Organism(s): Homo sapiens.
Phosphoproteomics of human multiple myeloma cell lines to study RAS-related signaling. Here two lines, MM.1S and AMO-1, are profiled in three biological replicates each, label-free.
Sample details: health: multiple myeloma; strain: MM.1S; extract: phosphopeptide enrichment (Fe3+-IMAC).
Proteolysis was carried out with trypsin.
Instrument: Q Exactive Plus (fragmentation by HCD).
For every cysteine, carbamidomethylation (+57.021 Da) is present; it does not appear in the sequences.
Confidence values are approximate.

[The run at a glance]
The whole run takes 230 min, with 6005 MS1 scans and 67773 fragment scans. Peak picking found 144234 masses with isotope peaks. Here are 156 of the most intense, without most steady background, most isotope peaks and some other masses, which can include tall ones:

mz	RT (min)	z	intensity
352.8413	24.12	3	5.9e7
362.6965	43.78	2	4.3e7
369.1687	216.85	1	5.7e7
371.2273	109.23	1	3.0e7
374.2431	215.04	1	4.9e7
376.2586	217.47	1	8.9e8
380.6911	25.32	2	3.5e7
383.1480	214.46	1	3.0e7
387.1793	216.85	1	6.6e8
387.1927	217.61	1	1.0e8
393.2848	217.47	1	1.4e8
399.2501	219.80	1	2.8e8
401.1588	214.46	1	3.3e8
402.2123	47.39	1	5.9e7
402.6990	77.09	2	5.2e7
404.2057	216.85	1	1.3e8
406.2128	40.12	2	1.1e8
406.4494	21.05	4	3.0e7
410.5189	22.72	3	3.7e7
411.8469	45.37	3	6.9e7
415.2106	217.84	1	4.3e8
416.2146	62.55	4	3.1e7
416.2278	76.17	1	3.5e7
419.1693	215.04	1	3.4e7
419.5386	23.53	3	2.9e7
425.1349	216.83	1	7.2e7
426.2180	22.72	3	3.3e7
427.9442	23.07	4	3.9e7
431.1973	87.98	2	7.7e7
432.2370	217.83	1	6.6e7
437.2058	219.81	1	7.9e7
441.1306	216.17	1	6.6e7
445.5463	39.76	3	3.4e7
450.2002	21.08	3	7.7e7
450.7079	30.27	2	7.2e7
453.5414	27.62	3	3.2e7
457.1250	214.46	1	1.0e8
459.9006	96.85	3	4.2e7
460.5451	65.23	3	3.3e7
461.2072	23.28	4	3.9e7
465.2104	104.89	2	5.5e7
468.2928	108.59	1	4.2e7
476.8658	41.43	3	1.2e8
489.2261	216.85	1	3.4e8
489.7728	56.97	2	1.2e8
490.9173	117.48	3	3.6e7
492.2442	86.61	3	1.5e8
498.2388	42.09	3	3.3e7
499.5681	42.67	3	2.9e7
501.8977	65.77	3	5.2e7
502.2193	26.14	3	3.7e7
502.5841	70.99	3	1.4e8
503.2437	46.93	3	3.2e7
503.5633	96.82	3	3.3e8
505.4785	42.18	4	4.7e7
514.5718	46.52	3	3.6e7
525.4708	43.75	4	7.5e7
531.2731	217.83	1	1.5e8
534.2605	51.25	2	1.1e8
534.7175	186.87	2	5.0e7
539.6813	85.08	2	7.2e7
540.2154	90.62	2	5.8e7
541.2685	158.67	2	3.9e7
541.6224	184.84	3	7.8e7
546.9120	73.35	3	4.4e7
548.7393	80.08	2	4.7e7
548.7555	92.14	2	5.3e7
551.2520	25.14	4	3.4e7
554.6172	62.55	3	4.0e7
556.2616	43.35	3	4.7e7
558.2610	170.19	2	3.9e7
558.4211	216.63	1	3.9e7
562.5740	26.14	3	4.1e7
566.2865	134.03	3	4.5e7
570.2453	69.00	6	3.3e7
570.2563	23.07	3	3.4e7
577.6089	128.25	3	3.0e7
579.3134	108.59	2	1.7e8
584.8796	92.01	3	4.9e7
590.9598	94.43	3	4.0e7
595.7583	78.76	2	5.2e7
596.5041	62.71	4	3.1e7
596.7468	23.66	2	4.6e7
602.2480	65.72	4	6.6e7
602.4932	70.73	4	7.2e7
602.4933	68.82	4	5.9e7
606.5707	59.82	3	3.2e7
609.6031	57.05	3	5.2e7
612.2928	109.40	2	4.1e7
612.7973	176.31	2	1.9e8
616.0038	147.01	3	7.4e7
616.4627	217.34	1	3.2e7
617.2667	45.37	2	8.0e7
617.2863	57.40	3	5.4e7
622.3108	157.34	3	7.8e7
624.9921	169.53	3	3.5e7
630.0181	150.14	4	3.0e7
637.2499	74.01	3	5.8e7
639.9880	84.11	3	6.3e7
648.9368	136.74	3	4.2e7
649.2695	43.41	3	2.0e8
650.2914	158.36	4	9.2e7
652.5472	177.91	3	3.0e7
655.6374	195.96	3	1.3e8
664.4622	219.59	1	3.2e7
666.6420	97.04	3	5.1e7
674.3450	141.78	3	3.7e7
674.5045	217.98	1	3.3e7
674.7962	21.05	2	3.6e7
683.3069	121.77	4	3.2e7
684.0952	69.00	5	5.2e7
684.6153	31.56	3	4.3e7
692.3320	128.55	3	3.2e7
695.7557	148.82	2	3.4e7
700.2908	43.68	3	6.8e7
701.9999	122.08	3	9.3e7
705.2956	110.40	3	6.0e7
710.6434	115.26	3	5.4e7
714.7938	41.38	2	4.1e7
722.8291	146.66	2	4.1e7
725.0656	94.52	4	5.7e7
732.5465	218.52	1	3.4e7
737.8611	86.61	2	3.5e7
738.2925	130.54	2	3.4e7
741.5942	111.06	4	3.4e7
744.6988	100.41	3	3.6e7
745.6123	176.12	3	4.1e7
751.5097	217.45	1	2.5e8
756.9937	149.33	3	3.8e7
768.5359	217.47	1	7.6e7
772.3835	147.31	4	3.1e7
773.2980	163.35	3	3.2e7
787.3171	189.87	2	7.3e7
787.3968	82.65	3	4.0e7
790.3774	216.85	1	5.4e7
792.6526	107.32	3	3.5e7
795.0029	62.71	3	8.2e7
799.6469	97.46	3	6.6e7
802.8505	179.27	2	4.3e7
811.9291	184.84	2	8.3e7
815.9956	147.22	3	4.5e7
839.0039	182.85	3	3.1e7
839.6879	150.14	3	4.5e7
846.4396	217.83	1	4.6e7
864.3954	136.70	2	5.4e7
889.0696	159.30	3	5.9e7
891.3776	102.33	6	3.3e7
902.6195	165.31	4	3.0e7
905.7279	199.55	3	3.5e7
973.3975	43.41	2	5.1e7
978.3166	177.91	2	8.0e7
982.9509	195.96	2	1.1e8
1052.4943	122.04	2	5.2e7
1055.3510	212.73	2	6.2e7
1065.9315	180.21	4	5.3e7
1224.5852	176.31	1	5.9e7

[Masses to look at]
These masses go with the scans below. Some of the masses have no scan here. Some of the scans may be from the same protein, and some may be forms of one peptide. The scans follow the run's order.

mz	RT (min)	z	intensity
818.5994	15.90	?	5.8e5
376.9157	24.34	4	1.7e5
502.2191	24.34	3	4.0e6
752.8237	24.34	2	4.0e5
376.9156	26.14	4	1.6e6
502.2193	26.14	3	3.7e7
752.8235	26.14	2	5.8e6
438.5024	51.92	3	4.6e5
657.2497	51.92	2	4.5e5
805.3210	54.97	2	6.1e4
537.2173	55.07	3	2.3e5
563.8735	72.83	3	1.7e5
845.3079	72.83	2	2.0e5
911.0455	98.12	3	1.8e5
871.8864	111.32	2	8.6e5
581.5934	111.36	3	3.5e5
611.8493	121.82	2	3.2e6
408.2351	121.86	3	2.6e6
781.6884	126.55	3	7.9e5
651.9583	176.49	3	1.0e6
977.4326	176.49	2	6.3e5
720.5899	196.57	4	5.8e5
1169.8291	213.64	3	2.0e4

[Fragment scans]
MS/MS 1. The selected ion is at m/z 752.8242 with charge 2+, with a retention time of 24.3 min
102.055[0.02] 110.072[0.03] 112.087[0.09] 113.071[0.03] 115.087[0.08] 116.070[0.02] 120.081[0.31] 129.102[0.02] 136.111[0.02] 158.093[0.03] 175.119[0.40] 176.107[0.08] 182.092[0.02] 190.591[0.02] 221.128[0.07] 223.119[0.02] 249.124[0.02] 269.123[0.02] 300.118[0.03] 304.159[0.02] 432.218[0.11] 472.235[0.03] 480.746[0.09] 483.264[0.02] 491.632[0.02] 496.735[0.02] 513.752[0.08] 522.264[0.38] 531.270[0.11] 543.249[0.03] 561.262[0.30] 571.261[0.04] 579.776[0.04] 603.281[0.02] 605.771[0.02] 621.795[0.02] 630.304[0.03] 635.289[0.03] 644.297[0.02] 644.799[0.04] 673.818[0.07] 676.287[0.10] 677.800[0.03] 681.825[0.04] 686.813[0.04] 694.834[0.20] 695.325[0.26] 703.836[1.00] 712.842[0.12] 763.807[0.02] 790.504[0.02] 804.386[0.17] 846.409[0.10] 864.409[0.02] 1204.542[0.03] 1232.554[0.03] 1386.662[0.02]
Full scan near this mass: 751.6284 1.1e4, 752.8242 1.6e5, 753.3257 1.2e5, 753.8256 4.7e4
Leading candidate: FTDT[Phospho]RKDEQER (99%)
Annotation: immonium E 102.055, immonium R-NH3 112.087, immonium F 120.081, y1-NH3 158.093, y1 175.119, a2 221.128, b2 249.124, y2 304.159, y3 432.218, y7-NH3++ 472.235, y7++ 480.746, y8-H3PO4++ 522.264, y4-H2O 543.249, y4 561.262, y8++ 571.261, y9-H3PO4++ 579.776, b5-H3PO4 603.281, y10-H3PO4++ 630.304, y5 676.287, parent-H3PO4++ 703.836, y6 804.386, b7-H3PO4 846.409, b10-H3PO4 1232.554

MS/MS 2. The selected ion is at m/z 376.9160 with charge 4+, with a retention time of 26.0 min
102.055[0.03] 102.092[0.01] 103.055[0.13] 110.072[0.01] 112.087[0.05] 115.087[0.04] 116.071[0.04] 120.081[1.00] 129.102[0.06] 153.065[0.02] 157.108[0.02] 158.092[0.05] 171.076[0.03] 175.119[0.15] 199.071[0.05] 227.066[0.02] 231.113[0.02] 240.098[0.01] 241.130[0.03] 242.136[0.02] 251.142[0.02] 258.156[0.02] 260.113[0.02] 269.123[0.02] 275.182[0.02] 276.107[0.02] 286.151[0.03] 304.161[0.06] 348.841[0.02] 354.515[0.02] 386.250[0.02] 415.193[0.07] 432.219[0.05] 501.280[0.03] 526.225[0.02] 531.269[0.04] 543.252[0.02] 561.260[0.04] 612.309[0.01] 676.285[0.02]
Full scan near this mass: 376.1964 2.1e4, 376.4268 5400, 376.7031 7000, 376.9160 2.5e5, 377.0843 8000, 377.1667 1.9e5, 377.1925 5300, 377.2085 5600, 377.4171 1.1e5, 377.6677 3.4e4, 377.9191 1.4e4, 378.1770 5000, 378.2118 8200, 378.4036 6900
Same neutral mass as scan 1, in a different charge state, but 2 min later. A modification may sit on another residue here, which would move the fragments between the two sites. Shared peaks include scan 1's y1, y2, y3, y4 and y5.
Leading candidate: FT[Phospho]DTRKDEQER (98%)
Annotation: immonium E 102.055, immonium R-NH3 112.087, immonium F 120.081, y1-H2O 157.108, y1-NH3 158.092, y1 175.119, b2-H3PO4 231.113, internal-TR 258.156, y2-H2O 286.151, y2 304.161, y8+++ 354.515, internal-TRK 386.250, y3-NH3 415.193, y3 432.219, internal-DTRK 501.280, y8++ 531.269, y4-H2O 543.252, y4 561.260, y5 676.285

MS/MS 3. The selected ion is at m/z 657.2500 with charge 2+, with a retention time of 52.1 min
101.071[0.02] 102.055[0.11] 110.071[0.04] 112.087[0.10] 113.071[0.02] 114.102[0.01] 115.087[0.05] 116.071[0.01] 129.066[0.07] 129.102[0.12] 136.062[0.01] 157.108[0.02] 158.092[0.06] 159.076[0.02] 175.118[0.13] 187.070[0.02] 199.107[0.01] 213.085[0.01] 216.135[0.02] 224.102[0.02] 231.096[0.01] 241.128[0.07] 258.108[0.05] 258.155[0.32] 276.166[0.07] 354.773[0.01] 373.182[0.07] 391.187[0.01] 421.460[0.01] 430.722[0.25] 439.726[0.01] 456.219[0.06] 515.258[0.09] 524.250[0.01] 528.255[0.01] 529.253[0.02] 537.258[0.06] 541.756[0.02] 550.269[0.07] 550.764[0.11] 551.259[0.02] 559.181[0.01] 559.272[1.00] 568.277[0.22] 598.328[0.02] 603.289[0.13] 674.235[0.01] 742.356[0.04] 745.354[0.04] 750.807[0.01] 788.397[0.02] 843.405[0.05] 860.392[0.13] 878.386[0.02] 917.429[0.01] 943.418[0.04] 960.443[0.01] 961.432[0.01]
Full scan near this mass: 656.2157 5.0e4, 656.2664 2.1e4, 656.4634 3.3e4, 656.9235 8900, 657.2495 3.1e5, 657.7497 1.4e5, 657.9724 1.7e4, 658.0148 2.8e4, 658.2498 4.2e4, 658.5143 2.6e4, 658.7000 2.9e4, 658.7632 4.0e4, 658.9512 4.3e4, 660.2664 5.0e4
Leading candidate: AGETRFT[Phospho]DT[Phospho]R (90%) or AGET[Phospho]RFTDT[Phospho]R (10%)
The fragments leave the site open.
Annotation, taking the likeliest candidate: a2 101.071, immonium E 102.055, immonium R-NH3 112.087, b2 129.066, y1-H2O 157.108, y1-NH3 158.092, y1 175.118, b3 258.108, y2-H3PO4 258.155, y3-H3PO4 373.182, b5 515.258, b7-H3PO4 745.354, b8-H3PO4 860.392

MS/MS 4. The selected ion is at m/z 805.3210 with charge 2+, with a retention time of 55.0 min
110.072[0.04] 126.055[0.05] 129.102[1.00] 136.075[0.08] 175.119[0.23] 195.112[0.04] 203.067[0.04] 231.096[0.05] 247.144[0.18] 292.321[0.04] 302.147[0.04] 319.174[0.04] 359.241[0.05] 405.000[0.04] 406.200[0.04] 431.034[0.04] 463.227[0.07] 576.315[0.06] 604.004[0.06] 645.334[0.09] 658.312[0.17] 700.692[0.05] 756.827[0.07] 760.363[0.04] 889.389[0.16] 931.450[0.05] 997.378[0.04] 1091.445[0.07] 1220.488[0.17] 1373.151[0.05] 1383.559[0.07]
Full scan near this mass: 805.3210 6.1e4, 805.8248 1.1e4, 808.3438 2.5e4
Leading candidate: KYESDEDS[Phospho]LGSSGR (98%)
Annotation: immonium Y 136.075, y1 175.119, y3-NH3 302.147, y3 319.174, y4 406.200, y5 463.227, y6 576.315, y7-H3PO4 645.334, y8-H3PO4 760.363, y9-H3PO4 889.389, y11-H3PO4 1091.445, y12-H3PO4 1220.488, y13-H3PO4 1383.559

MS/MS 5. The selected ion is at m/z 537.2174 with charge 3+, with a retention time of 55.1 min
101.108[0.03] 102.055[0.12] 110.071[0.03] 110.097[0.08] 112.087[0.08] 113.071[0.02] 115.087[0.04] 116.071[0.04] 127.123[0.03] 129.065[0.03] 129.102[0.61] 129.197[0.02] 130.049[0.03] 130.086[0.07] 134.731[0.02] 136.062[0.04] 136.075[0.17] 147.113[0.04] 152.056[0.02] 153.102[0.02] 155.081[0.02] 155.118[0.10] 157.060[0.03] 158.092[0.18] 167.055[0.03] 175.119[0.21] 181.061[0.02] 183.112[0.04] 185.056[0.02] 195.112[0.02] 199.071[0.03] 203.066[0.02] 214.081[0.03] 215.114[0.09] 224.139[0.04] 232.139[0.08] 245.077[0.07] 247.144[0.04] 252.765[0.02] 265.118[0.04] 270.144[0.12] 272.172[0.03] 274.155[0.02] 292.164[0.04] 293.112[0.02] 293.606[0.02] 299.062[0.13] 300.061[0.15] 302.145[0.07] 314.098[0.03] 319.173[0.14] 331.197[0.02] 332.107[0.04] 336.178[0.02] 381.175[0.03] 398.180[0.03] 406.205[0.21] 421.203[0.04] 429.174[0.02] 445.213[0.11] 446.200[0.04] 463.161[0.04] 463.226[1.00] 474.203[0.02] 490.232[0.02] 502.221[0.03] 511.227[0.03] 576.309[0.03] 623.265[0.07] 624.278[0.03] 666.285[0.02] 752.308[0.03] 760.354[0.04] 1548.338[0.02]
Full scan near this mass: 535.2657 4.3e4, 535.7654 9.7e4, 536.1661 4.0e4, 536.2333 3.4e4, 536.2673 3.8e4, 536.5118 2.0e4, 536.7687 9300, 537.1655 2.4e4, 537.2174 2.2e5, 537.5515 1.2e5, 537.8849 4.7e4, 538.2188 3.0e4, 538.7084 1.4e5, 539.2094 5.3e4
The same neutral mass as scan 4, in a different charge state and at about the same time. Recurring here: that scan's y1, y3, y4, y5 and y6.
Leading candidate: KYESDEDS[Phospho]LGSSGR (99%)
Annotation: a1 101.108, immonium E 102.055, immonium R-NH3 112.087, immonium Y 136.075, y1-NH3 158.092, y1 175.119, internal-SD-H2O 185.056, internal-SD 203.066, y2-NH3 215.114, y2 232.139, internal-DE 245.077, internal-YE-CO 265.118, b2-H2O 274.155, b2 292.164, internal-YE 293.112, y3-NH3 302.145, internal-ESD-H2O 314.098, y3 319.173, internal-ESD 332.107, y4 406.205, b3 421.203, y5-H2O 445.213, y5-NH3 446.200, y5 463.226, b4-H2O 490.232, y6 576.309, b5 623.265, b6 752.308, y8-H3PO4 760.354

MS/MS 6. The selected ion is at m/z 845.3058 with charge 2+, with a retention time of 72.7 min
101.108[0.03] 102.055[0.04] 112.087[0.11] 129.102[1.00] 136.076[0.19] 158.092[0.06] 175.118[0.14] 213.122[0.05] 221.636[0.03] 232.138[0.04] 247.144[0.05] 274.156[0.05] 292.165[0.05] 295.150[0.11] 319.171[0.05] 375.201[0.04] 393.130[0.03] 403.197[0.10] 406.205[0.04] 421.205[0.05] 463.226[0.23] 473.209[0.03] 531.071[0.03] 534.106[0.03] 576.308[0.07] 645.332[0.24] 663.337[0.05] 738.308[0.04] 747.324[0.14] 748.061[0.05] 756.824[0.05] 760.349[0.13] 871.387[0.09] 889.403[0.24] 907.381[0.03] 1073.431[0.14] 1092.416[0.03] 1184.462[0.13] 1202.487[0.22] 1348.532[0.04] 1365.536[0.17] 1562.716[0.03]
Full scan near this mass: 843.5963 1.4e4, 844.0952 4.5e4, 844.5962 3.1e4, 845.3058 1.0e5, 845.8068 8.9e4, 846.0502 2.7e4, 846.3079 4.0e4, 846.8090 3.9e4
Against scan 5, the neutral mass is about 79.97 Da heavier. Shared peaks include that scan's b2, b3, y1, y2, y3, y4, y5 and y6.
Leading candidate: KYES[Phospho]DEDS[Phospho]LGSSGR (99%)
Annotation: a1 101.108, immonium E 102.055, immonium R-NH3 112.087, immonium Y 136.076, y1-NH3 158.092, y1 175.118, y2 232.138, b2-H2O 274.156, b2 292.165, y3 319.171, b3-H2O 403.197, y4 406.205, b3 421.205, y5 463.226, y6 576.308, y7-H3PO4 645.332, y8-H3PO4 760.349, y9-H3PO4 889.403

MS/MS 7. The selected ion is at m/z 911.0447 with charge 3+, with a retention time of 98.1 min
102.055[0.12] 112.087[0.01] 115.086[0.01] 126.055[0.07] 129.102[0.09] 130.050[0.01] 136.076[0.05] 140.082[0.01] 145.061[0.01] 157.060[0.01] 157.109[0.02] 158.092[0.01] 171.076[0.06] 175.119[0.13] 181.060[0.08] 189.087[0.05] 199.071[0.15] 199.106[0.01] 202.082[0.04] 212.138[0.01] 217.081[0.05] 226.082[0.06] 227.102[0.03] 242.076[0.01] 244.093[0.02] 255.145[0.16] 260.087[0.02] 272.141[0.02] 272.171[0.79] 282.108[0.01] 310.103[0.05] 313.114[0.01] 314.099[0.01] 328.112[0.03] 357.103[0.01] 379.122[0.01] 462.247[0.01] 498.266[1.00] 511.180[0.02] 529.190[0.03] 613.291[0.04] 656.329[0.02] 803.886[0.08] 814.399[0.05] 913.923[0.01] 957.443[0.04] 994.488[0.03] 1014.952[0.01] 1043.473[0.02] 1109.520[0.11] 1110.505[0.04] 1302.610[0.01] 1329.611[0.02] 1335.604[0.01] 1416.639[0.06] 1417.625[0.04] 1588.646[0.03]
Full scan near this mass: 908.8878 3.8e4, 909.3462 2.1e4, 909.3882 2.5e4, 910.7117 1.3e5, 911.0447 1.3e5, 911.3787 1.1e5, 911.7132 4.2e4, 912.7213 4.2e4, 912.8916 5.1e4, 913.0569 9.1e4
Leading candidate: ESENSGDSGYPS[Phospho]EKRGELDDPEPR isolated at M+1 (85%)
Annotation: a1 102.055, immonium R-NH3 112.087, immonium Y 136.076, internal-SG 145.061, y1-H2O 157.109, y1-NH3 158.092, y1 175.119, a2 189.087, b2-H2O 199.071, internal-PE-CO 199.106, internal-NS 202.082, b2 217.081, internal-EN-H2O 226.082, internal-PE 227.102, internal-SGD-H2O 242.076, internal-EN 244.093, y2-NH3 255.145, internal-SGD 260.087, y2 272.171, b3-H2O 328.112, y4 498.266, b5-H2O 529.190, y5 613.291, y11++ 656.329, y14-H3PO4++ 803.886, y17-H3PO4++ 957.443, y19-H3PO4++ 1043.473

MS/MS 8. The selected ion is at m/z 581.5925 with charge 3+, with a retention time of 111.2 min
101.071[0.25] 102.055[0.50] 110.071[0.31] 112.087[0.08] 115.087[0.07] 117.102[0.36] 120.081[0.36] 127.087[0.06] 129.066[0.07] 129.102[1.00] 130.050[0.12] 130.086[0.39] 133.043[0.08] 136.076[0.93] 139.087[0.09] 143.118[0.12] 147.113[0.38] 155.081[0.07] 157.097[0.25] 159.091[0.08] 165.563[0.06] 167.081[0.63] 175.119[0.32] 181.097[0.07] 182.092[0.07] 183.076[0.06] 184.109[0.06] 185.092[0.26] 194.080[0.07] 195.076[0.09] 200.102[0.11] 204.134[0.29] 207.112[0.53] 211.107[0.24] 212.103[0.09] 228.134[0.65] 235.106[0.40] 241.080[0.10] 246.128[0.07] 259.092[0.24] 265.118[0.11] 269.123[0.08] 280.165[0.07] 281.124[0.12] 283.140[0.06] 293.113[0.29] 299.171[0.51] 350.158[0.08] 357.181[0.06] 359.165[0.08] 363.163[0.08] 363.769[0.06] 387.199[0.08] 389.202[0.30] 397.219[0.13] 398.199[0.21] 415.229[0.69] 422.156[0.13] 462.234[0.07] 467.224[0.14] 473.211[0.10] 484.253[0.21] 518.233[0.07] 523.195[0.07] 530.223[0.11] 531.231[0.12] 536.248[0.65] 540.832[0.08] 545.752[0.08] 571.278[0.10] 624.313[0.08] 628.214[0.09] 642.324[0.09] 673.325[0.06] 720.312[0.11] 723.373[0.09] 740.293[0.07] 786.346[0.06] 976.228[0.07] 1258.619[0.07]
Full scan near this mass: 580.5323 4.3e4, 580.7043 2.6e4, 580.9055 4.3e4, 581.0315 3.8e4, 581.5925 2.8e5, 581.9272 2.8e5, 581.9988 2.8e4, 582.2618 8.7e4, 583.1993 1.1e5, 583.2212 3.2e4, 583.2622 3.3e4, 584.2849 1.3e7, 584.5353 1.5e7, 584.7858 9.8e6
Leading candidate: VQAYEEPSVASS[Phospho]PNGK (90%) or VQAYEEPSVAS[Phospho]SPNGK (10%)
The fragments leave the site open.
Annotation, taking the likeliest candidate: immonium Q 101.071, immonium E 102.055, y1-H2O 129.102, y1-NH3 130.086, immonium Y 136.076, y1 147.113, y2 204.134, b2-NH3 211.107, b2 228.134, internal-PNG 269.123, b3 299.171, internal-QAY 363.163, y4-H2O 397.219, y4-NH3 398.199, y4 415.229, internal-YEE 422.156, b4 462.234, y5-H3PO4 484.253, y6-H3PO4 571.278, y7-H3PO4 642.324, b6 720.312, y7 740.293

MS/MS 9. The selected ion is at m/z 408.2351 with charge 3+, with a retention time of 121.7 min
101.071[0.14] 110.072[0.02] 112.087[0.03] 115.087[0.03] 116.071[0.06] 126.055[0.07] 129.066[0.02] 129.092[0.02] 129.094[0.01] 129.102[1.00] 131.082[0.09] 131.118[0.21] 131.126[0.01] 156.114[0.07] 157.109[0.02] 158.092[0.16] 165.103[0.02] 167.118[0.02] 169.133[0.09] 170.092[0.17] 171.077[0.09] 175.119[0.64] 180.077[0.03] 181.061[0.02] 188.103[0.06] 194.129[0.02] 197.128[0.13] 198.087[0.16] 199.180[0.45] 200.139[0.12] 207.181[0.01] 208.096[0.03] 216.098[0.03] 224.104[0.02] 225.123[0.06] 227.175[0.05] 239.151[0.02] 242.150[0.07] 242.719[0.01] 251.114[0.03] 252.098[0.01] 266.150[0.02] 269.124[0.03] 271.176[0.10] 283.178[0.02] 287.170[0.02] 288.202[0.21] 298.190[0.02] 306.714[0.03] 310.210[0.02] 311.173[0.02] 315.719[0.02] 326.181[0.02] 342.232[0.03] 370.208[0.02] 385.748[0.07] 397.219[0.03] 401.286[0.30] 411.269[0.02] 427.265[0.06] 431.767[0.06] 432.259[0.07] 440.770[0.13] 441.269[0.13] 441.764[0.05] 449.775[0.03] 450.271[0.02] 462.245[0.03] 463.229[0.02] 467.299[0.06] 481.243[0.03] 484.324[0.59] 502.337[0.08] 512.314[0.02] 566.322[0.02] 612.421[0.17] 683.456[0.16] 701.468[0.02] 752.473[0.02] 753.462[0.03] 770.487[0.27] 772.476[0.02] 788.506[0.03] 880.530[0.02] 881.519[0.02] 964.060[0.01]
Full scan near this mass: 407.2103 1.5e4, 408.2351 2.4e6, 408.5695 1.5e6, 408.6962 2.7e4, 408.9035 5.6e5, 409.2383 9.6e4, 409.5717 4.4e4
Leading candidate: LLQSAKT[Phospho]ILR (95%)
Annotation: immonium Q 101.071, immonium R-NH3 112.087, y1-H2O 157.109, y1-NH3 158.092, y1 175.119, internal-QS-CO 188.103, internal-QS-H2O 198.087, a2 199.180, internal-AK 200.139, internal-QS 216.098, b2 227.175, internal-LQ 242.150, y2-NH3 271.176, internal-SAK 287.170, y2 288.202, y5-H3PO4++ 306.714, y6-H3PO4++ 342.232, y7-H3PO4++ 385.748, y3 401.286, y8-H3PO4++ 449.775, y4-H3PO4 484.324, y5-H3PO4 612.421, y6-H3PO4 683.456, y7-H3PO4 770.487

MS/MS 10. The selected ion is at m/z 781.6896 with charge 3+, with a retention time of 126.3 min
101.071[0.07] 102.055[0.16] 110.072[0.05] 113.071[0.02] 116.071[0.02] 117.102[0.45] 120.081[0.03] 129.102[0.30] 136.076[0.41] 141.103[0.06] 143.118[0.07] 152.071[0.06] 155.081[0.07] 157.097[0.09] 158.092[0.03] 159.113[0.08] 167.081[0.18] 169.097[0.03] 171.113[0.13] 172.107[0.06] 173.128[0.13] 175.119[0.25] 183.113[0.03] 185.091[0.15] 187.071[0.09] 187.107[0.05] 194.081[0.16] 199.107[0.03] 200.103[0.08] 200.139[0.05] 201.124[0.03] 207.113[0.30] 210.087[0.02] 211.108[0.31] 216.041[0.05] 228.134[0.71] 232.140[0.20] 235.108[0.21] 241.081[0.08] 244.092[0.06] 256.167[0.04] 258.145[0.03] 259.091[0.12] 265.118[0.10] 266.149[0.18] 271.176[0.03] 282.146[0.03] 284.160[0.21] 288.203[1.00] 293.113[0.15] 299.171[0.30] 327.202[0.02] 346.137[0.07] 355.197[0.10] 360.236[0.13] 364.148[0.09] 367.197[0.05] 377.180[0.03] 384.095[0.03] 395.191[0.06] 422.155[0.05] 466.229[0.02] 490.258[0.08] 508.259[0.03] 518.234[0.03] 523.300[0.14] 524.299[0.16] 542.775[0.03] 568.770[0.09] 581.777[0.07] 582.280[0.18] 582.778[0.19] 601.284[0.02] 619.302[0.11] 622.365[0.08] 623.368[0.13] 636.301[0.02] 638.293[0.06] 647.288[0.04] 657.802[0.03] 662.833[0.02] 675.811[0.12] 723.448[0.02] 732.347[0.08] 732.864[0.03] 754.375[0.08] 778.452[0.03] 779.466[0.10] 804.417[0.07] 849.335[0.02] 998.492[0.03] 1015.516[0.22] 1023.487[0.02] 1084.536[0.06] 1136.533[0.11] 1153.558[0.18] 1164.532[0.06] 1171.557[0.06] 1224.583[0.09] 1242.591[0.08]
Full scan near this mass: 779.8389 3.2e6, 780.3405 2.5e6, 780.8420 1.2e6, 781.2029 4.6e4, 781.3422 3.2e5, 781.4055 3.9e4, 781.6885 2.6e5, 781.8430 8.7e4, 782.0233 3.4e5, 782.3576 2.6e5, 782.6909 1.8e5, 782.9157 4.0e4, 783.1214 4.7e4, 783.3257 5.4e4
Compared with scan 8, this peptide measures about 600.29 Da heavier. Recurring here: that scan's b2 and b3. Shifted by that mass: that scan's y2 to 804.417 (y7 here), y4 to 1015.516 (y9 here).
Leading candidate: VQAYEEPSVASS[Phospho]PNGKESDLR (98%)
Annotation: immonium Q 101.071, immonium E 102.055, immonium Y 136.076, y1-NH3 158.092, y1 175.119, a2 200.139, b2-NH3 211.108, b2 228.134, internal-SVA 258.145, internal-PSV-H2O 266.149, a3 271.176, b3-NH3 282.146, internal-PSV 284.160, y2 288.203, b3 299.171, internal-AYE-H2O 346.137, internal-PSVA 355.197, internal-AYE 364.148, internal-YEE 422.155, y4 490.258, y9++ 508.259, y10-H3PO4++ 542.775, y5-H2O 601.284, y5 619.302, y7 804.417, y9-NH3 998.492, y9 1015.516, y10-H3PO4 1084.536, y11-H3PO4 1171.557, y12-H3PO4 1242.591

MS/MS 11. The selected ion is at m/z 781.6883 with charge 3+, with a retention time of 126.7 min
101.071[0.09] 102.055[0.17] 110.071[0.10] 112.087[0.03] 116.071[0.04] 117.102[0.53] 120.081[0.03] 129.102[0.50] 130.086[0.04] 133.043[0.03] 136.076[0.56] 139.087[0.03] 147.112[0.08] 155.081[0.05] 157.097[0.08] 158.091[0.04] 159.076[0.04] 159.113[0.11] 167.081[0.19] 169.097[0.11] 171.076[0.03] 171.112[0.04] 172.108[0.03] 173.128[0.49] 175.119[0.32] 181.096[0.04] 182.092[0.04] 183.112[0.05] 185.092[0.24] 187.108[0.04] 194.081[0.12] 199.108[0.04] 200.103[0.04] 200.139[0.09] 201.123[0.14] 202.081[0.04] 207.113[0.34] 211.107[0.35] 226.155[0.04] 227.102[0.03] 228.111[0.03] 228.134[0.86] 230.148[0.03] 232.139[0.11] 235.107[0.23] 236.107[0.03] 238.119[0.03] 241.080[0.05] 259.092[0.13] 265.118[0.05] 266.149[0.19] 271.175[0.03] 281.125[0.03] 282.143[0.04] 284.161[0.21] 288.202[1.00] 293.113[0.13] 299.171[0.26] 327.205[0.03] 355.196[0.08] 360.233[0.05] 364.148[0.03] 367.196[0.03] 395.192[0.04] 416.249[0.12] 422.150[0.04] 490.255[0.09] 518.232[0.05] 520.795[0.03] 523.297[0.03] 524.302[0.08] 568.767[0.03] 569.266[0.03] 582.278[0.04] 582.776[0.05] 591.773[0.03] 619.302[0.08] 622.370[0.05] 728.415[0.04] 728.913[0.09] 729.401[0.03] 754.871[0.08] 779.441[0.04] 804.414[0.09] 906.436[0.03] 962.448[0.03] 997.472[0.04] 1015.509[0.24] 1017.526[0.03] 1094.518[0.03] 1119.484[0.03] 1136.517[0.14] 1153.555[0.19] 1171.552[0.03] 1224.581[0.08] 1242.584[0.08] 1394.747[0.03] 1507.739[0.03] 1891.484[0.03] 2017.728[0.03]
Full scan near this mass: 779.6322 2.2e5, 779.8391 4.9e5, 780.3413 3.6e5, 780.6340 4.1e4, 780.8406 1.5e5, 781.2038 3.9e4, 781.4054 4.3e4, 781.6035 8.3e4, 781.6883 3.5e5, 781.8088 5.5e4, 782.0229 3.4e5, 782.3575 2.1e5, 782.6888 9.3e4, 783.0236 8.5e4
Same precursor as scan 10 and at about the same time. The peaks in common include that scan's b2, b3, y1, y2, y4, y5, y7 and y9.
Leading candidate: VQAYEEPSVASS[Phospho]PNGKESDLR (80%) or VQAYEEPSVAS[Phospho]SPNGKESDLR (15%)
The fragments leave the site open.
Annotation, taking the likeliest candidate: immonium Q 101.071, immonium E 102.055, immonium R-NH3 112.087, immonium Y 136.076, y1-NH3 158.091, y1 175.119, a2 200.139, b2-NH3 211.107, b2 228.134, internal-PSV-H2O 266.149, a3 271.175, b3-NH3 282.143, internal-PSV 284.161, y2 288.202, b3 299.171, internal-PSVA 355.196, internal-AYE 364.148, y4 490.255, y5 619.302, y7 804.414, y9 1015.509

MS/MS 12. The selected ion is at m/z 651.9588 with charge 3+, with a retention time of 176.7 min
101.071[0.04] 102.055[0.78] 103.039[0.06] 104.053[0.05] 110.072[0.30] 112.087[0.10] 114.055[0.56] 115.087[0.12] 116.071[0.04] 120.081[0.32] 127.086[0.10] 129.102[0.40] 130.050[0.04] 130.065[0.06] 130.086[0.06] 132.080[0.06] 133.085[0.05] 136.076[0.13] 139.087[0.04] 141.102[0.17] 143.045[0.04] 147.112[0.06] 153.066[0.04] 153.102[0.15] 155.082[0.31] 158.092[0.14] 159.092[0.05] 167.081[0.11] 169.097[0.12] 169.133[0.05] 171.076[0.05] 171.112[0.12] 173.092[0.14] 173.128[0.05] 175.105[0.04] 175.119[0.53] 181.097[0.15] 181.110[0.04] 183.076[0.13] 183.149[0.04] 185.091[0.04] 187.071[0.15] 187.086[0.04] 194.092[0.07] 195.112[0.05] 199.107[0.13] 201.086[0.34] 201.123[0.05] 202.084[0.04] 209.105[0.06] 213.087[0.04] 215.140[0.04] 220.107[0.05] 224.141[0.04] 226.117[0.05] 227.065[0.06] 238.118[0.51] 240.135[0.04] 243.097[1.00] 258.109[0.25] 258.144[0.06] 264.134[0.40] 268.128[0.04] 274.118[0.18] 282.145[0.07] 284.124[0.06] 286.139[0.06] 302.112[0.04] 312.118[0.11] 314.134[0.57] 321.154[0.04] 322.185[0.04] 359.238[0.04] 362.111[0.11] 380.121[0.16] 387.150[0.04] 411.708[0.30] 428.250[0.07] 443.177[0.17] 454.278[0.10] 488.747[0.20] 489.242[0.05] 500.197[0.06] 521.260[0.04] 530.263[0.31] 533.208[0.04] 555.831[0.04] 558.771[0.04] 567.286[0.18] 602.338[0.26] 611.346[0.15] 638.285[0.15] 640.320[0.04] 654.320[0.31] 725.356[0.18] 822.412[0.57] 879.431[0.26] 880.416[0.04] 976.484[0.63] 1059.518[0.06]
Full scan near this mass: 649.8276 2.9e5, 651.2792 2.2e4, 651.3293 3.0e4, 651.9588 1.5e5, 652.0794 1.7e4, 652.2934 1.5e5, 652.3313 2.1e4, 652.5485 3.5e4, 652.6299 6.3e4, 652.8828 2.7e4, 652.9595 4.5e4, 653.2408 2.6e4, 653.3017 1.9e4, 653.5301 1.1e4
Leading candidate: [Acetyl]-AEAEGVPTT[Phospho]PGPASGSTFR (98%)
Annotation: immonium E 102.055, immonium R-NH3 112.087, b1 114.055, immonium F 120.081, internal-PG-CO 127.086, internal-PA-CO 141.102, internal-PG 155.082, y1-NH3 158.092, internal-PA 169.097, internal-PT-CO 171.112, internal-EA-CO 173.092, y1 175.119, internal-PT-H2O 181.097, internal-EA-H2O 183.076, internal-EG 187.071, internal-PT 199.107, internal-EA 201.086, internal-GPA 226.117, b2 243.097, internal-AEG 258.109, a3 286.139, b3 314.134, y2 322.185, internal-PTT[Phospho]-H2O 362.111, internal-PTT[Phospho] 380.121, internal-EAEG 387.150, y8++ 411.708, b4 443.177, y10++ 488.747, b5 500.197, y11-H3PO4++ 530.263, y5 567.286, y6 654.320, y7 725.356, y8 822.412, y9 879.431, y10 976.484, y11-H3PO4 1059.518

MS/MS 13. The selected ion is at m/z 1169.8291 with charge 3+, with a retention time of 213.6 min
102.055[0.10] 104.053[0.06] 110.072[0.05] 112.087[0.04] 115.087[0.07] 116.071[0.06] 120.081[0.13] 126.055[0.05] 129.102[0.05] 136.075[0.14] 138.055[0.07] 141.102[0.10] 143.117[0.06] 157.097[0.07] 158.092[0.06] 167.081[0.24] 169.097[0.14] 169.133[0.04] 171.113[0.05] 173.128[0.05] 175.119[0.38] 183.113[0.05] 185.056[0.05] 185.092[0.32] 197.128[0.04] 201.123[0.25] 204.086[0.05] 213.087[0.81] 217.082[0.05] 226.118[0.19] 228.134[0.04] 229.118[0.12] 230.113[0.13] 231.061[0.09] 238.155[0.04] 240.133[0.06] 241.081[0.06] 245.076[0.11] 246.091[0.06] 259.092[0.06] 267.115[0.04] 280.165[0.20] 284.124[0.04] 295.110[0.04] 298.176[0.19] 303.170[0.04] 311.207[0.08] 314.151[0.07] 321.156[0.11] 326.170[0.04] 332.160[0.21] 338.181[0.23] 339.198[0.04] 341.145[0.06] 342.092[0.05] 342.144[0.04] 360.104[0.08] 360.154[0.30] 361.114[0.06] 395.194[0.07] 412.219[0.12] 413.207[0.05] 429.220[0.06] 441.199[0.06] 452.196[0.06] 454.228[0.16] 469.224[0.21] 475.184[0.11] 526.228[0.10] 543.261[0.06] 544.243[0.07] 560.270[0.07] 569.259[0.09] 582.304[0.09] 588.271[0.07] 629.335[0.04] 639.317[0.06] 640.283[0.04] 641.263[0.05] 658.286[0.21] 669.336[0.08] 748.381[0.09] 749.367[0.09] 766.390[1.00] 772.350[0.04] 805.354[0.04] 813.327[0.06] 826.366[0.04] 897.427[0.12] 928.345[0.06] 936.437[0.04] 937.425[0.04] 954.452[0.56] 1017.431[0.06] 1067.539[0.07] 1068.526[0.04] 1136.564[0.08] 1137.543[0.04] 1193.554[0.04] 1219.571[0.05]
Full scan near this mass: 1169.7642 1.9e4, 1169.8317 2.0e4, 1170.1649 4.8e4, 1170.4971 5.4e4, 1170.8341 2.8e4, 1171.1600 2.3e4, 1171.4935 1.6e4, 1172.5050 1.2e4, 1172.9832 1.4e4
Leading candidate: DLPDFPSINMDPAGLDDEDDTS[Phospho]IGMPSLMYR (50%) or DLPDFPS[Phospho]INMDPAGLDDEDDTSIGMPSLMYR (35%) or DLPDFPSINMDPAGLDDEDDT[Phospho]SIGMPSLMYR (15%)
The fragments leave the site open.
Annotation, taking the likeliest candidate: immonium E 102.055, immonium M 104.053, immonium R-NH3 112.087, immonium F 120.081, immonium Y 136.075, internal-PA-CO 141.102, internal-GL-CO 143.117, internal-PS-CO 157.097, y1-NH3 158.092, internal-PS-H2O 167.081, internal-PA 169.097, internal-GL 171.113, y1 175.119, internal-PS 185.092, a2 201.123, internal-PD 213.087, internal-DT 217.082, internal-PAG 226.118, internal-IN 228.134, b2 229.118, internal-DD 231.061, internal-DE 245.076, internal-NM 246.091, internal-MY-CO 267.115, internal-DPA 284.124, internal-MY 295.110, a3 298.176, internal-FPS-H2O 314.151, y2-NH3 321.156, b3 326.170, internal-FPS 332.160, y2 338.181, internal-DPAG 341.145, internal-DDE-H2O 342.092, internal-DDE 360.104, internal-PDF 360.154, internal-NMD 361.114, internal-PSIN 412.219, b4 441.199, y3-NH3 452.196, internal-PAGLD 454.228, y3 469.224, internal-PSINM 543.261, internal-PDFPS 544.243, a5 560.270, internal-PAGLDD 569.259, y4 582.304, b5 588.271, internal-PSINMD 658.286, y5 669.336, y6-H2O 748.381, y6-NH3 749.367, y6 766.390, b7 772.350, y7 897.427, y8-H2O 936.437, y8-NH3 937.425, y8 954.452, y9 1067.539, y10-H3PO4 1136.564

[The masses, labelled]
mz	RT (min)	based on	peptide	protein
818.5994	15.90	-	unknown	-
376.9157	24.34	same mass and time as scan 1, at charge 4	FTDT[Phospho]RKDEQER	EEF2
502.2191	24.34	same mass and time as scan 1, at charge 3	FTDT[Phospho]RKDEQER	EEF2
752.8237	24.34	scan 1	FTDT[Phospho]RKDEQER	EEF2
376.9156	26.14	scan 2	FT[Phospho]DTRKDEQER	EEF2
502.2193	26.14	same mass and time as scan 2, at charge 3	FT[Phospho]DTRKDEQER	EEF2
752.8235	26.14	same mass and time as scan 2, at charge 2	FT[Phospho]DTRKDEQER	EEF2
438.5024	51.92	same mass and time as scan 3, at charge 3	AGETRFT[Phospho]DT[Phospho]R (site uncertain)	EEF2
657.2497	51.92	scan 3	AGETRFT[Phospho]DT[Phospho]R (site uncertain)	EEF2
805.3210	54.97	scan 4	KYESDEDS[Phospho]LGSSGR	EEF2K
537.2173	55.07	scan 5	KYESDEDS[Phospho]LGSSGR	EEF2K
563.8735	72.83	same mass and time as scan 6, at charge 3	KYES[Phospho]DEDS[Phospho]LGSSGR	EEF2K
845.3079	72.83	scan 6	KYES[Phospho]DEDS[Phospho]LGSSGR	EEF2K
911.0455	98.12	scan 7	ESENSGDSGYPS[Phospho]EKRGELDDPEPR isolated at M+1	EEF2K
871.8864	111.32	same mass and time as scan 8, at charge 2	VQAYEEPSVASS[Phospho]PNGK (site uncertain)	POP1
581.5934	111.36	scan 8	VQAYEEPSVASS[Phospho]PNGK (site uncertain)	POP1
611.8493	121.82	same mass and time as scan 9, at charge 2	LLQSAKT[Phospho]ILR	EEF2K
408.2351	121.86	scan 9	LLQSAKT[Phospho]ILR	EEF2K
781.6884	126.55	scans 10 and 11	VQAYEEPSVASS[Phospho]PNGKESDLR	POP1
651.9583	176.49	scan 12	[Acetyl]-AEAEGVPTT[Phospho]PGPASGSTFR	RETREG3
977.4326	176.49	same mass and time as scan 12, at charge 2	[Acetyl]-AEAEGVPTT[Phospho]PGPASGSTFR	RETREG3
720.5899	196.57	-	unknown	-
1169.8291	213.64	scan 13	DLPDFPSINMDPAGLDDEDDTS[Phospho]IGMPSLMYR (site uncertain)	RETREG3

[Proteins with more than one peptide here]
- Scans 1, 2 and 3: 2 peptides of Elongation factor 2 (EEF2, P13639). These scans cover residues 51-66 of its 858 residues.
- Scans 4, 5, 6, 7 and 9: 3 peptides of Eukaryotic elongation factor 2 kinase (EEF2K, O00418). These scans cover residues 342-351, 434-457 and 467-480 of its 725 residues.
- Scans 8, 10 and 11: 2 peptides of Ribonucleases P/MRP protein subunit POP1 (POP1, Q99575). These scans cover residues 719-739 of its 1024 residues.
- Scans 12 and 13: 2 peptides of Reticulophagy regulator 3 (RETREG3, Q86VR2). These scans cover residues 2-20 and 329-359 of its 466 residues.